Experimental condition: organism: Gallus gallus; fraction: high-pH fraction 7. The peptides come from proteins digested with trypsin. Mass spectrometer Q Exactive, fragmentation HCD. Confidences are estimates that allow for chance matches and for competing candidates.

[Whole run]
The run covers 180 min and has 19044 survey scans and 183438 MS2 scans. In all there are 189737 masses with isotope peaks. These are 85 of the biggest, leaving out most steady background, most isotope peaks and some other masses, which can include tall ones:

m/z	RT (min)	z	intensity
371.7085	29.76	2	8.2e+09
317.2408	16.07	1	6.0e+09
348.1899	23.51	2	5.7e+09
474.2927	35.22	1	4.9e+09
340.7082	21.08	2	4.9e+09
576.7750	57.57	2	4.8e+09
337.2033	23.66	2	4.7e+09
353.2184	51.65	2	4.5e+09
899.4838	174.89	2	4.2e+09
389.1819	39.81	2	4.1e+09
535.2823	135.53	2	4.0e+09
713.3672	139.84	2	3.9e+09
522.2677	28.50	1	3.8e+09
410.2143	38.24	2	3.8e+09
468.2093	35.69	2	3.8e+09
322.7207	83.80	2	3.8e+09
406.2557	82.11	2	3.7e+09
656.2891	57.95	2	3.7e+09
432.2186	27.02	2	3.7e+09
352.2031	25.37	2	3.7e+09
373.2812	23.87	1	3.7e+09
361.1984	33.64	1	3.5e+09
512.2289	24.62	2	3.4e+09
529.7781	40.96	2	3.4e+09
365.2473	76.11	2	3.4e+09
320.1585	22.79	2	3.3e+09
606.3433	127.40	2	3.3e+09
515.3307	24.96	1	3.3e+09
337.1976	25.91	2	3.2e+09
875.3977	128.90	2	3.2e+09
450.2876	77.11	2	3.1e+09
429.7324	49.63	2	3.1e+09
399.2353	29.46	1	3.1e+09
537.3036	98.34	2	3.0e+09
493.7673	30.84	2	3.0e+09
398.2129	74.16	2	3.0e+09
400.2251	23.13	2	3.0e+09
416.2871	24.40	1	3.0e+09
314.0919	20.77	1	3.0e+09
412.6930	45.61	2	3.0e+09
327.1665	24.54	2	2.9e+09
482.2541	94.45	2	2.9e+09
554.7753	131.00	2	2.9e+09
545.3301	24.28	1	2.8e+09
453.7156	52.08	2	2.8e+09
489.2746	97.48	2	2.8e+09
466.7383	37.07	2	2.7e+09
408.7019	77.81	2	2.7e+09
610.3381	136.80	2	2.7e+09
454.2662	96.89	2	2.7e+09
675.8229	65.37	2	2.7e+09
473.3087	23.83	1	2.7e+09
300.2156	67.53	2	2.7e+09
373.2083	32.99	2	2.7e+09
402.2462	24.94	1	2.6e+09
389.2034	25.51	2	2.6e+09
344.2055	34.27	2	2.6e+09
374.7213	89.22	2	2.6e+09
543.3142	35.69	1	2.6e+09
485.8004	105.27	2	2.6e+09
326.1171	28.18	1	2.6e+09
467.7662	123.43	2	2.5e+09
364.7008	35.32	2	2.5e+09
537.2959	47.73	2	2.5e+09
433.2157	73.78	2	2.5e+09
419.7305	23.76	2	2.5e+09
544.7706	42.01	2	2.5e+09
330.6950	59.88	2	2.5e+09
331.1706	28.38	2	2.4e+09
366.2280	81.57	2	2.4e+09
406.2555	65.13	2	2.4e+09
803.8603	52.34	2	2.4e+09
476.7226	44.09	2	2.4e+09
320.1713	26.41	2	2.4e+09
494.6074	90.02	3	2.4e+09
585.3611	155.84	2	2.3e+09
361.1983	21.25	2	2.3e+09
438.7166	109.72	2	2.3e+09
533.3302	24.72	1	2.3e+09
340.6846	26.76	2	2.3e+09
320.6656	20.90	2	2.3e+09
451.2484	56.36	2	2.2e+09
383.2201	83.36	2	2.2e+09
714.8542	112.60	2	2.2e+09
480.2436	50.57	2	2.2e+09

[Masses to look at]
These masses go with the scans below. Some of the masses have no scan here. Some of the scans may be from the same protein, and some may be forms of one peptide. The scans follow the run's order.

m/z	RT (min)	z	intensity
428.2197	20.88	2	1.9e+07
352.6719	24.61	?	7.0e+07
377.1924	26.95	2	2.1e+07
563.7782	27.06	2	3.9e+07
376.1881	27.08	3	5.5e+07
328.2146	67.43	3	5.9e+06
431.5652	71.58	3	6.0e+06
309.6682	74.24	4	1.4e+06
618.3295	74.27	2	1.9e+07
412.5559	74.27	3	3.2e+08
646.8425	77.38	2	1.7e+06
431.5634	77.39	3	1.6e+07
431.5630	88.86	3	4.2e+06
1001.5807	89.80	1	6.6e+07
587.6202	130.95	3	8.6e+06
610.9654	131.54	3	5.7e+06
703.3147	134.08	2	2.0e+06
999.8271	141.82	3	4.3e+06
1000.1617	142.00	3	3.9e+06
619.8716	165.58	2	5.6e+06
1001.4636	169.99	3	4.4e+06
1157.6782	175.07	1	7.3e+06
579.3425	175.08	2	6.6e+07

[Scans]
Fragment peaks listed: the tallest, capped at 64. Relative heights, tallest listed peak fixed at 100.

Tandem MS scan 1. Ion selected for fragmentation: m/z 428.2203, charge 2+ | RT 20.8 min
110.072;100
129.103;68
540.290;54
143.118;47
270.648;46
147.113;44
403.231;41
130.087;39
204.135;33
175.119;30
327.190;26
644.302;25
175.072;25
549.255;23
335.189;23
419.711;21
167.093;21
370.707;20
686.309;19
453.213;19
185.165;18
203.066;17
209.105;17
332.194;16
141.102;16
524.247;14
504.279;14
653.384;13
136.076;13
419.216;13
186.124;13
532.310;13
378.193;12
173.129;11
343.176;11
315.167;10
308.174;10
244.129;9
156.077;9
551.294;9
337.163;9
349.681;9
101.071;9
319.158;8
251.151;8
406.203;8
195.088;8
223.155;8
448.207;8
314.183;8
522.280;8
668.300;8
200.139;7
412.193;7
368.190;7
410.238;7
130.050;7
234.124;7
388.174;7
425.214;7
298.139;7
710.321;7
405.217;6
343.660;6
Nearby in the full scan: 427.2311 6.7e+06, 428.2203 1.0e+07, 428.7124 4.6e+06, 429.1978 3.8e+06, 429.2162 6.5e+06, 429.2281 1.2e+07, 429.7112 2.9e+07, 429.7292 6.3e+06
Identified fragments:
147.113 → y1
204.135 → y2
332.194 → y3
403.231 → y4
540.290 → y5
270.648 → y5++
327.190 → y6++
370.707 → y7++
203.066 → b2
453.213 → b4
524.247 → b5
129.103 → y1-H2O
130.087 → y1-NH3
186.124 → y2-H2O
314.183 → y3-H2O
315.167 → y3-NH3
298.139 → b3-H2O
175.072 → a2
425.214 → a4
419.216 → precursor-H2O++
419.711 → precursor-NH3++
209.105 → int HA
223.155 → int LH-CO
251.151 → int LH
337.163 → int HAQ
101.071 → imm Q
110.072 → imm H
Assignment: DSLHAQGK
Probability correct: 99%

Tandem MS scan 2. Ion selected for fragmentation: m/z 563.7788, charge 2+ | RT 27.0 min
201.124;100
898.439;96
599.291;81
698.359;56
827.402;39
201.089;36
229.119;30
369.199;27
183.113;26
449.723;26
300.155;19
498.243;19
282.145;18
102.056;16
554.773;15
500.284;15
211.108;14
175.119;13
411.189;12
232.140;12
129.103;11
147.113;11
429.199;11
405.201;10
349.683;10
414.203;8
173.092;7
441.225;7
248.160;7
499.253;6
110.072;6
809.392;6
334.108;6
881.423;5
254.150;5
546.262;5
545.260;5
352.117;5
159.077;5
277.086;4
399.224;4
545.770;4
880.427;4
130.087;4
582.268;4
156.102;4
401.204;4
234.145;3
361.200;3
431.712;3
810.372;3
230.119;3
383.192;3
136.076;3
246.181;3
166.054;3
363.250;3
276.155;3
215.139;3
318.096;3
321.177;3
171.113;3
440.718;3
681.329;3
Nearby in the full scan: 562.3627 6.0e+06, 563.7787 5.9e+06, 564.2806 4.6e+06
Identified fragments:
175.119 → y1
232.140 → y2
369.199 → y3
498.243 → y4
599.291 → y5
698.359 → y6
349.683 → y6++
827.402 → y7
414.203 → y7++
898.439 → y8
449.723 → y8++
499.253 → y9++
229.119 → b2
300.155 → b3
429.199 → b4
582.268 → y5-NH3
681.329 → y6-NH3
809.392 → y7-H2O
810.372 → y7-NH3
405.201 → y7-H2O++
880.427 → y8-H2O
440.718 → y8-H2O++
211.108 → b2-H2O
282.145 → b3-H2O
411.189 → b4-H2O
102.056 → a1
201.124 → a2
401.204 → a4
554.773 → precursor-H2O++
171.113 → int VA
173.092 → int AE-CO
201.089 → int AE
399.224 → int VAEV
110.072 → imm H
Assignment: EVAEVTEHGR
Probability correct: 99%

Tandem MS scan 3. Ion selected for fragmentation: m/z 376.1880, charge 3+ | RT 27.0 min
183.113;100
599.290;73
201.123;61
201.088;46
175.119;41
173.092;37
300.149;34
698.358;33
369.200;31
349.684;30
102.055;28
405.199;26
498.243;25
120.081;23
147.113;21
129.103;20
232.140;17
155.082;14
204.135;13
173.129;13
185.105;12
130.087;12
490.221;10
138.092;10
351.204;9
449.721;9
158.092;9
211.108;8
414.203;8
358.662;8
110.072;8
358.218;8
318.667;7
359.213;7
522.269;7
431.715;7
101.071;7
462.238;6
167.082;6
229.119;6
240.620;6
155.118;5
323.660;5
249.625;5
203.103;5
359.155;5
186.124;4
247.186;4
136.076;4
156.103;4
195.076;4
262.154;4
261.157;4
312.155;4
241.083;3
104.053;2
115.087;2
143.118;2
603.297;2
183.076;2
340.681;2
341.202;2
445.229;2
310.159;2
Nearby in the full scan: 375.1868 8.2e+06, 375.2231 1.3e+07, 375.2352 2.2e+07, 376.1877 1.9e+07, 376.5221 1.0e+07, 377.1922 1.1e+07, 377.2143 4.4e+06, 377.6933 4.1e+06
The same neutral mass as scan 2, in a different charge state and at about the same time. The peaks in common include scan 2's y2, y3, y4, y5, y6, y6++, y7++ and y8++.
Identified fragments:
175.119 → y1
232.140 → y2
369.200 → y3
185.105 → y3++
498.243 → y4
249.625 → y4++
599.290 → y5
698.358 → y6
349.684 → y6++
414.203 → y7++
449.721 → y8++
300.149 → y8+++
229.119 → b2
158.092 → y1-NH3
240.620 → y4-H2O++
340.681 → y6-H2O++
405.199 → y7-H2O++
211.108 → b2-H2O
102.055 → a1
201.123 → a2
173.092 → int AE-CO
183.076 → int AE-H2O
201.088 → int AE
110.072 → imm H
Assignment: EVAEVTEHGR
Probability correct: 99%

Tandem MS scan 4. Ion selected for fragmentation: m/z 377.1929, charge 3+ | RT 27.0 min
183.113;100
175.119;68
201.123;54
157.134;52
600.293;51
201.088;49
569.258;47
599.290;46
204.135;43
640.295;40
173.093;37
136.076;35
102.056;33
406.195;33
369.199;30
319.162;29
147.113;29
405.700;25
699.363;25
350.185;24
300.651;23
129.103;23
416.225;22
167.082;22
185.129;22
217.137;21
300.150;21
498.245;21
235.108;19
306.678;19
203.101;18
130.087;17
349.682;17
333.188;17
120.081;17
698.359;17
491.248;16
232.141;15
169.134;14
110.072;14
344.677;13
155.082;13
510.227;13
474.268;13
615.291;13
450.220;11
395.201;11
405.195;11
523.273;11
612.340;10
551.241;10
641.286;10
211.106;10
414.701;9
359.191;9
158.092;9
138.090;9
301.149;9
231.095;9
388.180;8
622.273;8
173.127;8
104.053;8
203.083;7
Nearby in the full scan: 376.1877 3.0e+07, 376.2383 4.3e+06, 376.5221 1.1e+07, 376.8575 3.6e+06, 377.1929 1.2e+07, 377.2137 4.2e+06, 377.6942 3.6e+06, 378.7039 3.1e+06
Identified fragments:
175.119 → y1
232.141 → y2
369.199 → y3
498.245 → y4
599.290 → y5
698.359 → y6
349.682 → y6++
300.150 → y8+++
158.092 → y1-NH3
405.195 → y7-H2O++
211.106 → b2-H2O
102.056 → a1
201.123 → a2
110.072 → imm H
350.185 → y6++ M+1
405.700 → y7-H2O++ M+1
600.293 → y5 M+1
699.363 → y6 M+1
Assignment: EVAEVTEHGR picked at isotope +3
Probability correct: 99%

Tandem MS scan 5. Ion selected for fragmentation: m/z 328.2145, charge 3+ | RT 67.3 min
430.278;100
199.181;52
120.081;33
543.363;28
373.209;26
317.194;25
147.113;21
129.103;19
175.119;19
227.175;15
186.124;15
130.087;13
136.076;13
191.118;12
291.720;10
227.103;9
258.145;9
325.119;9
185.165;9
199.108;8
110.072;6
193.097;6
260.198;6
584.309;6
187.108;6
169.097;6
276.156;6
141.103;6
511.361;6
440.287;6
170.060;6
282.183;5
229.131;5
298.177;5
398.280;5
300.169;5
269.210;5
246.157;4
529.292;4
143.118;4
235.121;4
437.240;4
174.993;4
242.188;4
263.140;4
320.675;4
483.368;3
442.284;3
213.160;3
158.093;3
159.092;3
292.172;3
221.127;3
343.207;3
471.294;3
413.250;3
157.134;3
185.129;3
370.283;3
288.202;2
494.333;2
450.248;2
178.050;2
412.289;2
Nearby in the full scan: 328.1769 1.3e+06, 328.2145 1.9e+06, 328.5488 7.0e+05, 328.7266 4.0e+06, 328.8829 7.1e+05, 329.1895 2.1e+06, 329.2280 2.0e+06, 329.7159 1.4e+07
Identified fragments:
147.113 → y1
276.156 → y2
373.209 → y3
187.108 → y3++
442.284 → y7++
213.160 → b2
398.280 → b3
511.361 → b4
129.103 → y1-H2O
130.087 → y1-NH3
258.145 → y2-H2O
494.333 → b4-NH3
185.165 → a2
370.283 → a3
483.368 → a4
Assignment: VLK(+57.02)LVPEK
Probability correct: 85%

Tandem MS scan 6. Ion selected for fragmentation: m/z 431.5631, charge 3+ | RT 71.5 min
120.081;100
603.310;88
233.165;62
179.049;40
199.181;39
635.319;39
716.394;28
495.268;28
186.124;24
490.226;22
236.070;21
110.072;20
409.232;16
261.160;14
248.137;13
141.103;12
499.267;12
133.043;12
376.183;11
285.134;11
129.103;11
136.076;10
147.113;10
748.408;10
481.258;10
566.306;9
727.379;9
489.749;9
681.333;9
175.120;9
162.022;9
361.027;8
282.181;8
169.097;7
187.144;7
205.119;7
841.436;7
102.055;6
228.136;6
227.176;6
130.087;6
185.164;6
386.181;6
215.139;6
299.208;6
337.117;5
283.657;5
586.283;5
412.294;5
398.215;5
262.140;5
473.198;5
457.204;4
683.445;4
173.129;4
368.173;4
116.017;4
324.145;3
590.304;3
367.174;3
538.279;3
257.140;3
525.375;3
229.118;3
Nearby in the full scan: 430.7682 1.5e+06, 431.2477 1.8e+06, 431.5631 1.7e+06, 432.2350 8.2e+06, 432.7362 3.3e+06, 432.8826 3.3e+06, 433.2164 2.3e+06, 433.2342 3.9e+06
Identified fragments:
147.113 → y1
398.215 → y3
495.268 → y4
248.137 → y4++
566.306 → y5
283.657 → y5++
681.333 → y6
285.134 → b2
386.181 → b3
499.267 → b4
727.379 → b6
129.103 → y1-H2O
130.087 → y1-NH3
368.173 → b3-H2O
481.258 → b4-H2O
257.140 → a2
110.072 → imm H
120.081 → imm F
Assignment: HFTILDAPGH(+57.02)K
Probability correct: 75%

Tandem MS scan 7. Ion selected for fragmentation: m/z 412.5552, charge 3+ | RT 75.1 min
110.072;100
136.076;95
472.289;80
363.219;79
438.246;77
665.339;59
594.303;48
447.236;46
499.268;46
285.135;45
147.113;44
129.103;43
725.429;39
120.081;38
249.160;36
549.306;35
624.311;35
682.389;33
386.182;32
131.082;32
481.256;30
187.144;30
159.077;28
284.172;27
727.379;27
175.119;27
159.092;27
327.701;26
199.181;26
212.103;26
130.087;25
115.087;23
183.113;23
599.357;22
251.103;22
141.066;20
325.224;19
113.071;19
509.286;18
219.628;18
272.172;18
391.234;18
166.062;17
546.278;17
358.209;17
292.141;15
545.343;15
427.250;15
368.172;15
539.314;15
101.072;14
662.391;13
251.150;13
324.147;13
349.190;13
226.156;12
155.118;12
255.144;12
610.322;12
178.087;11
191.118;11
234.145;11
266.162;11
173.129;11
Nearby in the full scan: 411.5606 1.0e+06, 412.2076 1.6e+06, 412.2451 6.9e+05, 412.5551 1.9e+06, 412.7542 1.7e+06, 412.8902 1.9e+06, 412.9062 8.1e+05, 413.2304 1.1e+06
Identified fragments:
147.113 → y1
284.172 → y2
438.246 → y4
219.628 → y4++
509.286 → y5
255.144 → y5++
624.311 → y6
285.135 → b2
386.182 → b3
499.268 → b4
727.379 → b6
129.103 → y1-H2O
130.087 → y1-NH3
266.162 → y2-H2O
368.172 → b3-H2O
481.256 → b4-H2O
292.141 → int PGH
110.072 → imm H
120.081 → imm F
Assignment: HFTILDAPGHK
Probability correct: 99%

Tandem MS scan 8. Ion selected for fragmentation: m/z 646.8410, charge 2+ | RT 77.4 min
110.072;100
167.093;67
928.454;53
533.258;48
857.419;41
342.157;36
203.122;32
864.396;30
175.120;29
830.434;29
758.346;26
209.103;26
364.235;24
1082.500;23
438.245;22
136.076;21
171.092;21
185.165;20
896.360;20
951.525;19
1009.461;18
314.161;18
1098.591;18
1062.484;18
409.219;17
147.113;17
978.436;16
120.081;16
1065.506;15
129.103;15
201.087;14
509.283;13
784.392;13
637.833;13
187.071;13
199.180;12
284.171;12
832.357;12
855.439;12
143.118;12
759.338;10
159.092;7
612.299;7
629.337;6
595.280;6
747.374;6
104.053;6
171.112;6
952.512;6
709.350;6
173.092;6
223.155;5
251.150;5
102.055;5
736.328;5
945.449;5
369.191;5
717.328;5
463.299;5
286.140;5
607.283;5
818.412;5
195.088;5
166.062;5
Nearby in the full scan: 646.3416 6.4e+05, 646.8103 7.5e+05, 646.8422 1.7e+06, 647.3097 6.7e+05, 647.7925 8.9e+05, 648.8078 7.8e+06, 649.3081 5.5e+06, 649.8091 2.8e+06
Compared with scan 7, the neutral mass is about 57.02 Da heavier. Recurring here: that scan's y1, y2, y4 and y5. Shifted by that mass: scan 7's b2 to 342.157, b6 to 784.392.
Identified fragments:
147.113 → y1
284.171 → y2
438.245 → y4
509.283 → y5
951.525 → y9
1098.591 → y10
342.157 → b2
784.392 → b6
855.439 → b7
129.103 → y1-H2O
607.283 → y6-NH3
167.093 → a1
314.161 → a2
637.833 → precursor-H2O++
110.072 → imm H
120.081 → imm F
Assignment: H(+57.02)FTILDAPGHK
Probability correct: 85%

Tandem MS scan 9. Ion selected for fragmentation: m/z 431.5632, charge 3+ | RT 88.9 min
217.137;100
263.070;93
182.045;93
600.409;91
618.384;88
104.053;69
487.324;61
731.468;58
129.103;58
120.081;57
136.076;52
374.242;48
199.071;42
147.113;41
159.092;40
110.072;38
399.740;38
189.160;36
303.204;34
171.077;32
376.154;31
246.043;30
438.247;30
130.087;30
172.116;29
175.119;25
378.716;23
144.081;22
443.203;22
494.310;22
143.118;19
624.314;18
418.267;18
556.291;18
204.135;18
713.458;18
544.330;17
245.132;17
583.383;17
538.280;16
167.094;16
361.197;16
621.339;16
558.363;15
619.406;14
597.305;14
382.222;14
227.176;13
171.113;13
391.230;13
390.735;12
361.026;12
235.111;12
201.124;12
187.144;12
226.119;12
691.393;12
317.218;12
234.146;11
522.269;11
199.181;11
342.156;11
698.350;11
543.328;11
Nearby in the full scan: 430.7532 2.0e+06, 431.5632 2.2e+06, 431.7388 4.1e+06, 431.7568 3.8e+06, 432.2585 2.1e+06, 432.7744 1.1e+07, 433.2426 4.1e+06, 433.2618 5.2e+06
Identified fragments:
147.113 → y1
204.135 → y2
317.218 → y3
374.242 → y4
487.324 → y5
558.363 → y6
245.132 → b2
129.103 → y1-H2O
130.087 → y1-NH3
217.137 → a2
104.053 → imm M
Assignment: IMKSC(+57.02)DAIGLGK
Probability correct: 80%

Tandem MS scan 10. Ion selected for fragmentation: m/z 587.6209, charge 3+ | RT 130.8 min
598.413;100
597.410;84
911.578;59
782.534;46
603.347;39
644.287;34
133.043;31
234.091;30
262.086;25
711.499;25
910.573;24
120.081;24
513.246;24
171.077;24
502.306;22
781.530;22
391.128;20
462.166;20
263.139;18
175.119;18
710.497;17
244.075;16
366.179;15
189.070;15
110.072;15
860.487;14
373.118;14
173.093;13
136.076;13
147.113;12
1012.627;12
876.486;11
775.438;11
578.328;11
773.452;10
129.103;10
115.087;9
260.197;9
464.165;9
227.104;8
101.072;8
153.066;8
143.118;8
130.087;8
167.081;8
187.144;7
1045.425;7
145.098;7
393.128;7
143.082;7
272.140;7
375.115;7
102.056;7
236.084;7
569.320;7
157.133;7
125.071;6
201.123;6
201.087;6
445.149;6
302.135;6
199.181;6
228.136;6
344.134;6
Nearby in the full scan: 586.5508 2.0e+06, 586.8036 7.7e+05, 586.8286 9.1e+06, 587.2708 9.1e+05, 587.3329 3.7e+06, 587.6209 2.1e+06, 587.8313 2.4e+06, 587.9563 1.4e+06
Identified fragments:
147.113 → y1
260.197 → y2
603.347 → y6
773.452 → y8
860.487 → y9
366.179 → b3
513.246 → b4
644.287 → b5
1045.425 → b9
129.103 → y1-H2O
130.087 → y1-NH3
201.123 → a2
110.072 → imm H
120.081 → imm F
133.043 → imm C(cam)
Assignment: DIHFMPC(+57.02)SGLTGANIK
Probability correct: 50%
Lower-ranked matches: DIHFMPC(+57.02)SGLTGANLK (confidence 50%)
Mass alone cannot separate the I and L versions.

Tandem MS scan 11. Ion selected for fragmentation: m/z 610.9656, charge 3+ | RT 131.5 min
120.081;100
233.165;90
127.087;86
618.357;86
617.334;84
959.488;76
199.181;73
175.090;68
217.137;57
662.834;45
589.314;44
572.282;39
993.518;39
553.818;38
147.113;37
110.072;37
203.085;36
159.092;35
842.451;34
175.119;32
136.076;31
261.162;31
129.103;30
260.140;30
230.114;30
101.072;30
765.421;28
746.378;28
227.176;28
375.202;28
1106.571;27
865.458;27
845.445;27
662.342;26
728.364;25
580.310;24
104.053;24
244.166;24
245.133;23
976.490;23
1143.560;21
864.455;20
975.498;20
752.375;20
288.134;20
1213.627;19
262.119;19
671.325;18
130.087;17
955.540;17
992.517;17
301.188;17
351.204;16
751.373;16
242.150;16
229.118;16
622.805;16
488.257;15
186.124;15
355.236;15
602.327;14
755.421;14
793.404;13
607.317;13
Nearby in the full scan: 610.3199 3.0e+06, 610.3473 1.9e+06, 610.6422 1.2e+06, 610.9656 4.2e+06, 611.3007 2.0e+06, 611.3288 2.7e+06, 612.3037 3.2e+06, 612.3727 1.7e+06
Identified fragments:
147.113 → y1
351.204 → y3
261.162 → y5++
618.357 → y6
755.421 → y7
842.451 → y8
955.540 → y9
1213.627 → y11
607.317 → y11++
203.085 → b2
129.103 → y1-H2O
130.087 → y1-NH3
662.342 → y12-H2O++
662.834 → y12-NH3++
175.090 → a2
375.202 → int AVGF
101.072 → imm Q
104.053 → imm M
110.072 → imm H
120.081 → imm F
159.092 → imm W
Assignment: AMTWQEEISHPAVGFK
Probability correct: 99%

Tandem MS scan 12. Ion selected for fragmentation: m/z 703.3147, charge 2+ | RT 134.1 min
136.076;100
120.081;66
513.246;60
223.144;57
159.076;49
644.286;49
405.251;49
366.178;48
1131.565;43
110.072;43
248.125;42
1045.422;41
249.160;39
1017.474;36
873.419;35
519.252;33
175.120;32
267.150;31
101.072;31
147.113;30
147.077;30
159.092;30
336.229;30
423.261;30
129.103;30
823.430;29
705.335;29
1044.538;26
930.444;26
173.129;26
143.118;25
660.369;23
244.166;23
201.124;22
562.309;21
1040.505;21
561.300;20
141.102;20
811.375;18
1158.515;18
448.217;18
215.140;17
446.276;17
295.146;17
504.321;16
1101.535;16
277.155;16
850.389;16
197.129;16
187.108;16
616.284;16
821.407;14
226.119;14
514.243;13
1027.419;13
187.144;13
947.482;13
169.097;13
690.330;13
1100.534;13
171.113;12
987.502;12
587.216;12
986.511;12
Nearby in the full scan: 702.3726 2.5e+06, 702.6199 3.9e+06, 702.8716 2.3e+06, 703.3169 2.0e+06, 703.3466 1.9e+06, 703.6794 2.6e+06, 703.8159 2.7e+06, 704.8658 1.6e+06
Identified fragments:
147.077 → y2
248.125 → y3
366.178 → b3
513.246 → b4
644.286 → b5
1045.422 → b9
1158.515 → b10
1027.419 → b9-H2O
201.124 → a2
110.072 → imm H
120.081 → imm F
Assignment: DIHFMPC(+57.02)SGLTGA
Probability correct: 99%

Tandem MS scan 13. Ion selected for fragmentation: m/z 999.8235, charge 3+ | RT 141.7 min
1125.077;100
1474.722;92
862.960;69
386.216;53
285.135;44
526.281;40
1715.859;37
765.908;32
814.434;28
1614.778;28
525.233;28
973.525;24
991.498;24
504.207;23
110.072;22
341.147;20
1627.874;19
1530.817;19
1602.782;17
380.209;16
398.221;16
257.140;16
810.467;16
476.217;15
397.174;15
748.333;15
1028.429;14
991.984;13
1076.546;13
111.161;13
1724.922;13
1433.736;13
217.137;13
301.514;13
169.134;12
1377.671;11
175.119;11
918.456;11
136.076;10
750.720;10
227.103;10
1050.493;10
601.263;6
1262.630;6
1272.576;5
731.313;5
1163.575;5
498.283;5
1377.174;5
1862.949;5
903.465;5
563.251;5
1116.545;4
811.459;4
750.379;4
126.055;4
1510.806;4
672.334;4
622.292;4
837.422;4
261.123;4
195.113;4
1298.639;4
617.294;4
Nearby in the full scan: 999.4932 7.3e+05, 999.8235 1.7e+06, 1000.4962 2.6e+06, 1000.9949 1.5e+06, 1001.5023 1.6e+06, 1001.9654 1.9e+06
Identified fragments:
175.119 → y1
810.467 → y7
973.525 → y8
1433.736 → y12
1530.817 → y13
765.908 → y13++
1627.874 → y14
814.434 → y14++
1724.922 → y15
862.960 → y15++
1076.546 → y19++
1125.077 → y20++
748.333 → b6
1272.576 → b11
1116.545 → y20-NH3++
731.313 → b6-NH3
217.137 → a2
341.147 → int PEN
397.174 → int PPSD
504.207 → int PENY
525.233 → int PPSDQ
601.263 → int PENYP
110.072 → imm H
136.076 → imm Y
Assignment: LMPENYPPSDQPPPPSYIYGSQHLLR picked at isotope +1
Probability correct: 90%

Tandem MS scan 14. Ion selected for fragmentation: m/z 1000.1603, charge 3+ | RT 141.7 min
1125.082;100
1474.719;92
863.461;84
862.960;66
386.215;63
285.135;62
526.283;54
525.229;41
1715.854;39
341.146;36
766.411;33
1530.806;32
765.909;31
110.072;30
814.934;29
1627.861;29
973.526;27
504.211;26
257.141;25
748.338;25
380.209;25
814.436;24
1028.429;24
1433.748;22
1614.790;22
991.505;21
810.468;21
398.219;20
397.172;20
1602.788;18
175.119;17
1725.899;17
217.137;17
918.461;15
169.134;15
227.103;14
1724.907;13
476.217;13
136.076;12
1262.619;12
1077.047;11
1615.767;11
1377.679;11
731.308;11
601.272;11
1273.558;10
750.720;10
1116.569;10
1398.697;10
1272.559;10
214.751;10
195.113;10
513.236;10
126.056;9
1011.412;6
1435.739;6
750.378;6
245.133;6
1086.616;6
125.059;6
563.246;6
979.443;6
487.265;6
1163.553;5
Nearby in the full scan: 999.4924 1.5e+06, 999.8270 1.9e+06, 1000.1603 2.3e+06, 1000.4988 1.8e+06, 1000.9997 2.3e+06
Identified fragments:
175.119 → y1
810.468 → y7
973.526 → y8
487.265 → y8++
1086.616 → y9
1433.748 → y12
1530.806 → y13
765.909 → y13++
1627.861 → y14
814.436 → y14++
1724.907 → y15
862.960 → y15++
1125.082 → y20++
245.133 → b2
748.338 → b6
1272.559 → b11
1116.569 → y20-NH3++
731.308 → b6-NH3
217.137 → a2
341.146 → int PEN
397.172 → int PPSD
504.211 → int PENY
525.229 → int PPSDQ
110.072 → imm H
136.076 → imm Y
766.411 → y13++ M+1
814.934 → y14++ M+1
863.461 → y15++ M+1
1273.558 → b11 M+1
1725.899 → y15 M+1
Assignment: LMPENYPPSDQPPPPSYIYGSQHLLR picked at isotope +2
Probability correct: 90%

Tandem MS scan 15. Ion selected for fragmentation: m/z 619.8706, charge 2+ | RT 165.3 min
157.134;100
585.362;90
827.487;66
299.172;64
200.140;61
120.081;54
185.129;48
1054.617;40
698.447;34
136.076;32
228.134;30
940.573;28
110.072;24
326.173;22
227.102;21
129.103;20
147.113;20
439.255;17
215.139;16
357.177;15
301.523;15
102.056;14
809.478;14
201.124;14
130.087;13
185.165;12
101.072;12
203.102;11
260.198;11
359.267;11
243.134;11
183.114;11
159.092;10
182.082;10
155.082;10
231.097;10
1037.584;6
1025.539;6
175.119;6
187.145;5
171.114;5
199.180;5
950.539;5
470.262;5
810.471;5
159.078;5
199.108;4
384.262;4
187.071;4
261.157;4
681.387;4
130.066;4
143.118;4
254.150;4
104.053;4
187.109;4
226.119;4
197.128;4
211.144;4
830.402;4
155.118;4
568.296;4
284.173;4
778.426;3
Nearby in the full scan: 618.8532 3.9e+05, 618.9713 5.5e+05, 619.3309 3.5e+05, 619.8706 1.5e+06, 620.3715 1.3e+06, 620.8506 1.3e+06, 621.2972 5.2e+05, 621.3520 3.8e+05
Identified fragments:
147.113 → y1
260.198 → y2
359.267 → y3
585.362 → y5
698.447 → y6
827.487 → y7
940.573 → y8
1054.617 → y9
185.129 → b2
299.172 → b3
129.103 → y1-H2O
130.087 → y1-NH3
809.478 → y7-H2O
1037.584 → y9-NH3
157.134 → a2
199.108 → int PE-CO
200.140 → int IN-CO
211.144 → int IP
215.139 → int IE-CO
227.102 → int PE
228.134 → int IN
243.134 → int IE
326.173 → int PEV
357.177 → int NIE
439.255 → int IPEV
470.262 → int INIE
102.056 → imm E
Assignment: AINIEIPEVLK
Probability correct: 99%

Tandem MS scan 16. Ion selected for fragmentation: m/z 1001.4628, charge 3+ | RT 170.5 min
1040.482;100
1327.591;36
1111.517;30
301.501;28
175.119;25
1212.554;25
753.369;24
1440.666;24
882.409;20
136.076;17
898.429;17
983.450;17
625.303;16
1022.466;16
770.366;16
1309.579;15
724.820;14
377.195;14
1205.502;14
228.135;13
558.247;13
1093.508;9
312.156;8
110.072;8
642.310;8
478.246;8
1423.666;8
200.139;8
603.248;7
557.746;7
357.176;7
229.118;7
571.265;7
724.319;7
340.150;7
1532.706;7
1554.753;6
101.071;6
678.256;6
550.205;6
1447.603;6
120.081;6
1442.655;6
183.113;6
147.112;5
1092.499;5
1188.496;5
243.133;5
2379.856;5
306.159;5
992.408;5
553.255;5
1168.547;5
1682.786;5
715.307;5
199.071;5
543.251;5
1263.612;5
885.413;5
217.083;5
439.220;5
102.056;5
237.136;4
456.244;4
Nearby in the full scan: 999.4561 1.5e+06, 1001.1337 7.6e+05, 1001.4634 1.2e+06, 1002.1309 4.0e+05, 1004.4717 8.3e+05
Identified fragments:
175.119 → y1
306.159 → y2
377.195 → y3
478.246 → y4
625.303 → y5
753.369 → y6
882.409 → y7
983.450 → y8
1040.482 → y9
1111.517 → y10
1212.554 → y11
1327.591 → y12
1440.666 → y13
1682.786 → y15
228.135 → b2
357.176 → b3
456.244 → b4
571.265 → b5
1022.466 → y9-H2O
1093.508 → y10-H2O
1309.579 → y12-H2O
1423.666 → y13-NH3
340.150 → b3-NH3
439.220 → b4-NH3
553.255 → b5-H2O
101.071 → a1
200.139 → a2
199.071 → int DT-H2O
217.083 → int DT
229.118 → int VE
243.133 → int LE
102.056 → imm E
120.081 → imm F
Assignment: QVEVDSNQC(+57.02)M(+15.99)LEILDTAGTEQFTAMR
Probability correct: 90%

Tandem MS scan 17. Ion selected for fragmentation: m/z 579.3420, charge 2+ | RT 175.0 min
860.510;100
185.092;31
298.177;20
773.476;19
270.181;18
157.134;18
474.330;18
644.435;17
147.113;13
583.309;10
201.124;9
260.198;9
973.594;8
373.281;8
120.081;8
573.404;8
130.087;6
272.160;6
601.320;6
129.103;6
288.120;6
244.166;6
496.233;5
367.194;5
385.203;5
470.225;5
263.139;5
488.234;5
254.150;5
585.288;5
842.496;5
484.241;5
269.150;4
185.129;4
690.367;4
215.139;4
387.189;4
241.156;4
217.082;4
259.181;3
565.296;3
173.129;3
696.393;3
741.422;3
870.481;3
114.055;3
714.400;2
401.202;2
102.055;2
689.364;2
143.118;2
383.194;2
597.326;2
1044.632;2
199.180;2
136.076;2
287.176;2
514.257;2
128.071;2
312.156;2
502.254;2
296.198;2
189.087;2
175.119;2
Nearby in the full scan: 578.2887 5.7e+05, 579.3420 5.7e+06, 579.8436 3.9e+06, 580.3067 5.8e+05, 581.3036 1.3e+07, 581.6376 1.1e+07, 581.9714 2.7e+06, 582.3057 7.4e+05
Identified fragments:
147.113 → y1
260.198 → y2
373.281 → y3
474.330 → y4
573.404 → y5
644.435 → y6
773.476 → y7
860.510 → y8
973.594 → y9
1044.632 → y10
114.055 → b1
185.092 → b2
298.177 → b3
514.257 → b5
585.288 → b6
129.103 → y1-H2O
130.087 → y1-NH3
842.496 → y8-H2O
367.194 → b4-H2O
270.181 → a3
157.134 → int AI-CO
173.129 → int IS-CO
185.129 → int AI
189.087 → int SE-CO
201.124 → int IS
215.139 → int TL
217.082 → int SE
254.150 → int AIS-H2O
272.160 → int AIS
288.120 → int SEA
387.189 → int SEAV
401.202 → int AISE
102.055 → imm E
Assignment: (+42.01)-AAISEAVTLLK
Probability correct: 99%

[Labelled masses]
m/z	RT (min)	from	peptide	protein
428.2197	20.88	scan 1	DSLHAQGK	RPL36A
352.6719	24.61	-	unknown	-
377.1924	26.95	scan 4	EVAEVTEHGR picked at isotope +3	Neuroguidin (A0A8V0XM85)
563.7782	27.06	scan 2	EVAEVTEHGR	Neuroguidin (A0A8V0XM85)
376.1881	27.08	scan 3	EVAEVTEHGR	Neuroguidin (A0A8V0XM85)
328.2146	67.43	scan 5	VLK(+57.02)LVPEK	GSPT2 (or a close relative)
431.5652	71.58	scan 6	HFTILDAPGH(+57.02)K (uncertain)	GSPT2 (or a close relative), if the peptide is right
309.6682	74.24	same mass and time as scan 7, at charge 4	HFTILDAPGHK	GSPT2 (or a close relative)
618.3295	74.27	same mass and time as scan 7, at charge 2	HFTILDAPGHK	GSPT2 (or a close relative)
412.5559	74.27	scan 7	HFTILDAPGHK	GSPT2 (or a close relative)
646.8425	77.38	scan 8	H(+57.02)FTILDAPGHK	GSPT2 (or a close relative)
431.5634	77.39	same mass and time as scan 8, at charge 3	H(+57.02)FTILDAPGHK	GSPT2 (or a close relative)
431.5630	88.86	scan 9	IMKSC(+57.02)DAIGLGK (uncertain)	-
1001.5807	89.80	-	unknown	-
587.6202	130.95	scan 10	DIHFMPC(+57.02)SGLTGANIK (I or L uncertain)	GSPT2 (or a close relative)
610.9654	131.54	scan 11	AMTWQEEISHPAVGFK	ATXN10
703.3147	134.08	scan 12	DIHFMPC(+57.02)SGLTGA	GSPT2 (or a close relative)
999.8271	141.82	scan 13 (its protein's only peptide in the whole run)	LMPENYPPSDQPPPPSYIYGSQHLLR picked at isotope +1	MSL3 (rests on one peptide)
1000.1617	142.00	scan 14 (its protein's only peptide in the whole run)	LMPENYPPSDQPPPPSYIYGSQHLLR picked at isotope +2	MSL3 (rests on one peptide)
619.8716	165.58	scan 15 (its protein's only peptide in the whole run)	AINIEIPEVLK	MSL3 (rests on one peptide)
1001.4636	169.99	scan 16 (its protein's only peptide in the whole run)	QVEVDSNQC(+57.02)M(+15.99)LEILDTAGTEQFTAMR	rapA (rests on one peptide)
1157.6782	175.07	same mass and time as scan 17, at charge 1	(+42.01)-AAISEAVTLLK	Neuroguidin (A0A8V0XM85)
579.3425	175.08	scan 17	(+42.01)-AAISEAVTLLK	Neuroguidin (A0A8V0XM85)

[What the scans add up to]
- Scans 2, 3, 4 and 17: 2 peptides of Neuroguidin (LOC100857859, A0A8V0XM85). These scans cover residues 2-12 and 17-26 of its 296 residues.
- Scans 5, 7, 8, 10 and 12: 4 peptides of Eukaryotic peptide chain release factor GTP-binding subunit ERF3B (GSPT2, Q8IYD1, Homo sapiens). These scans cover residues 282-292, 384-399 and 620-627 of its 628 residues. Each could also come from a close relative. Scan 6 may belong here too.
- Scans 13, 14 and 15: 2 peptides of MSL complex subunit 3 (MSL3, A0A1D5PS75). These scans cover residues 172-182 and 434-459 of its 522 residues.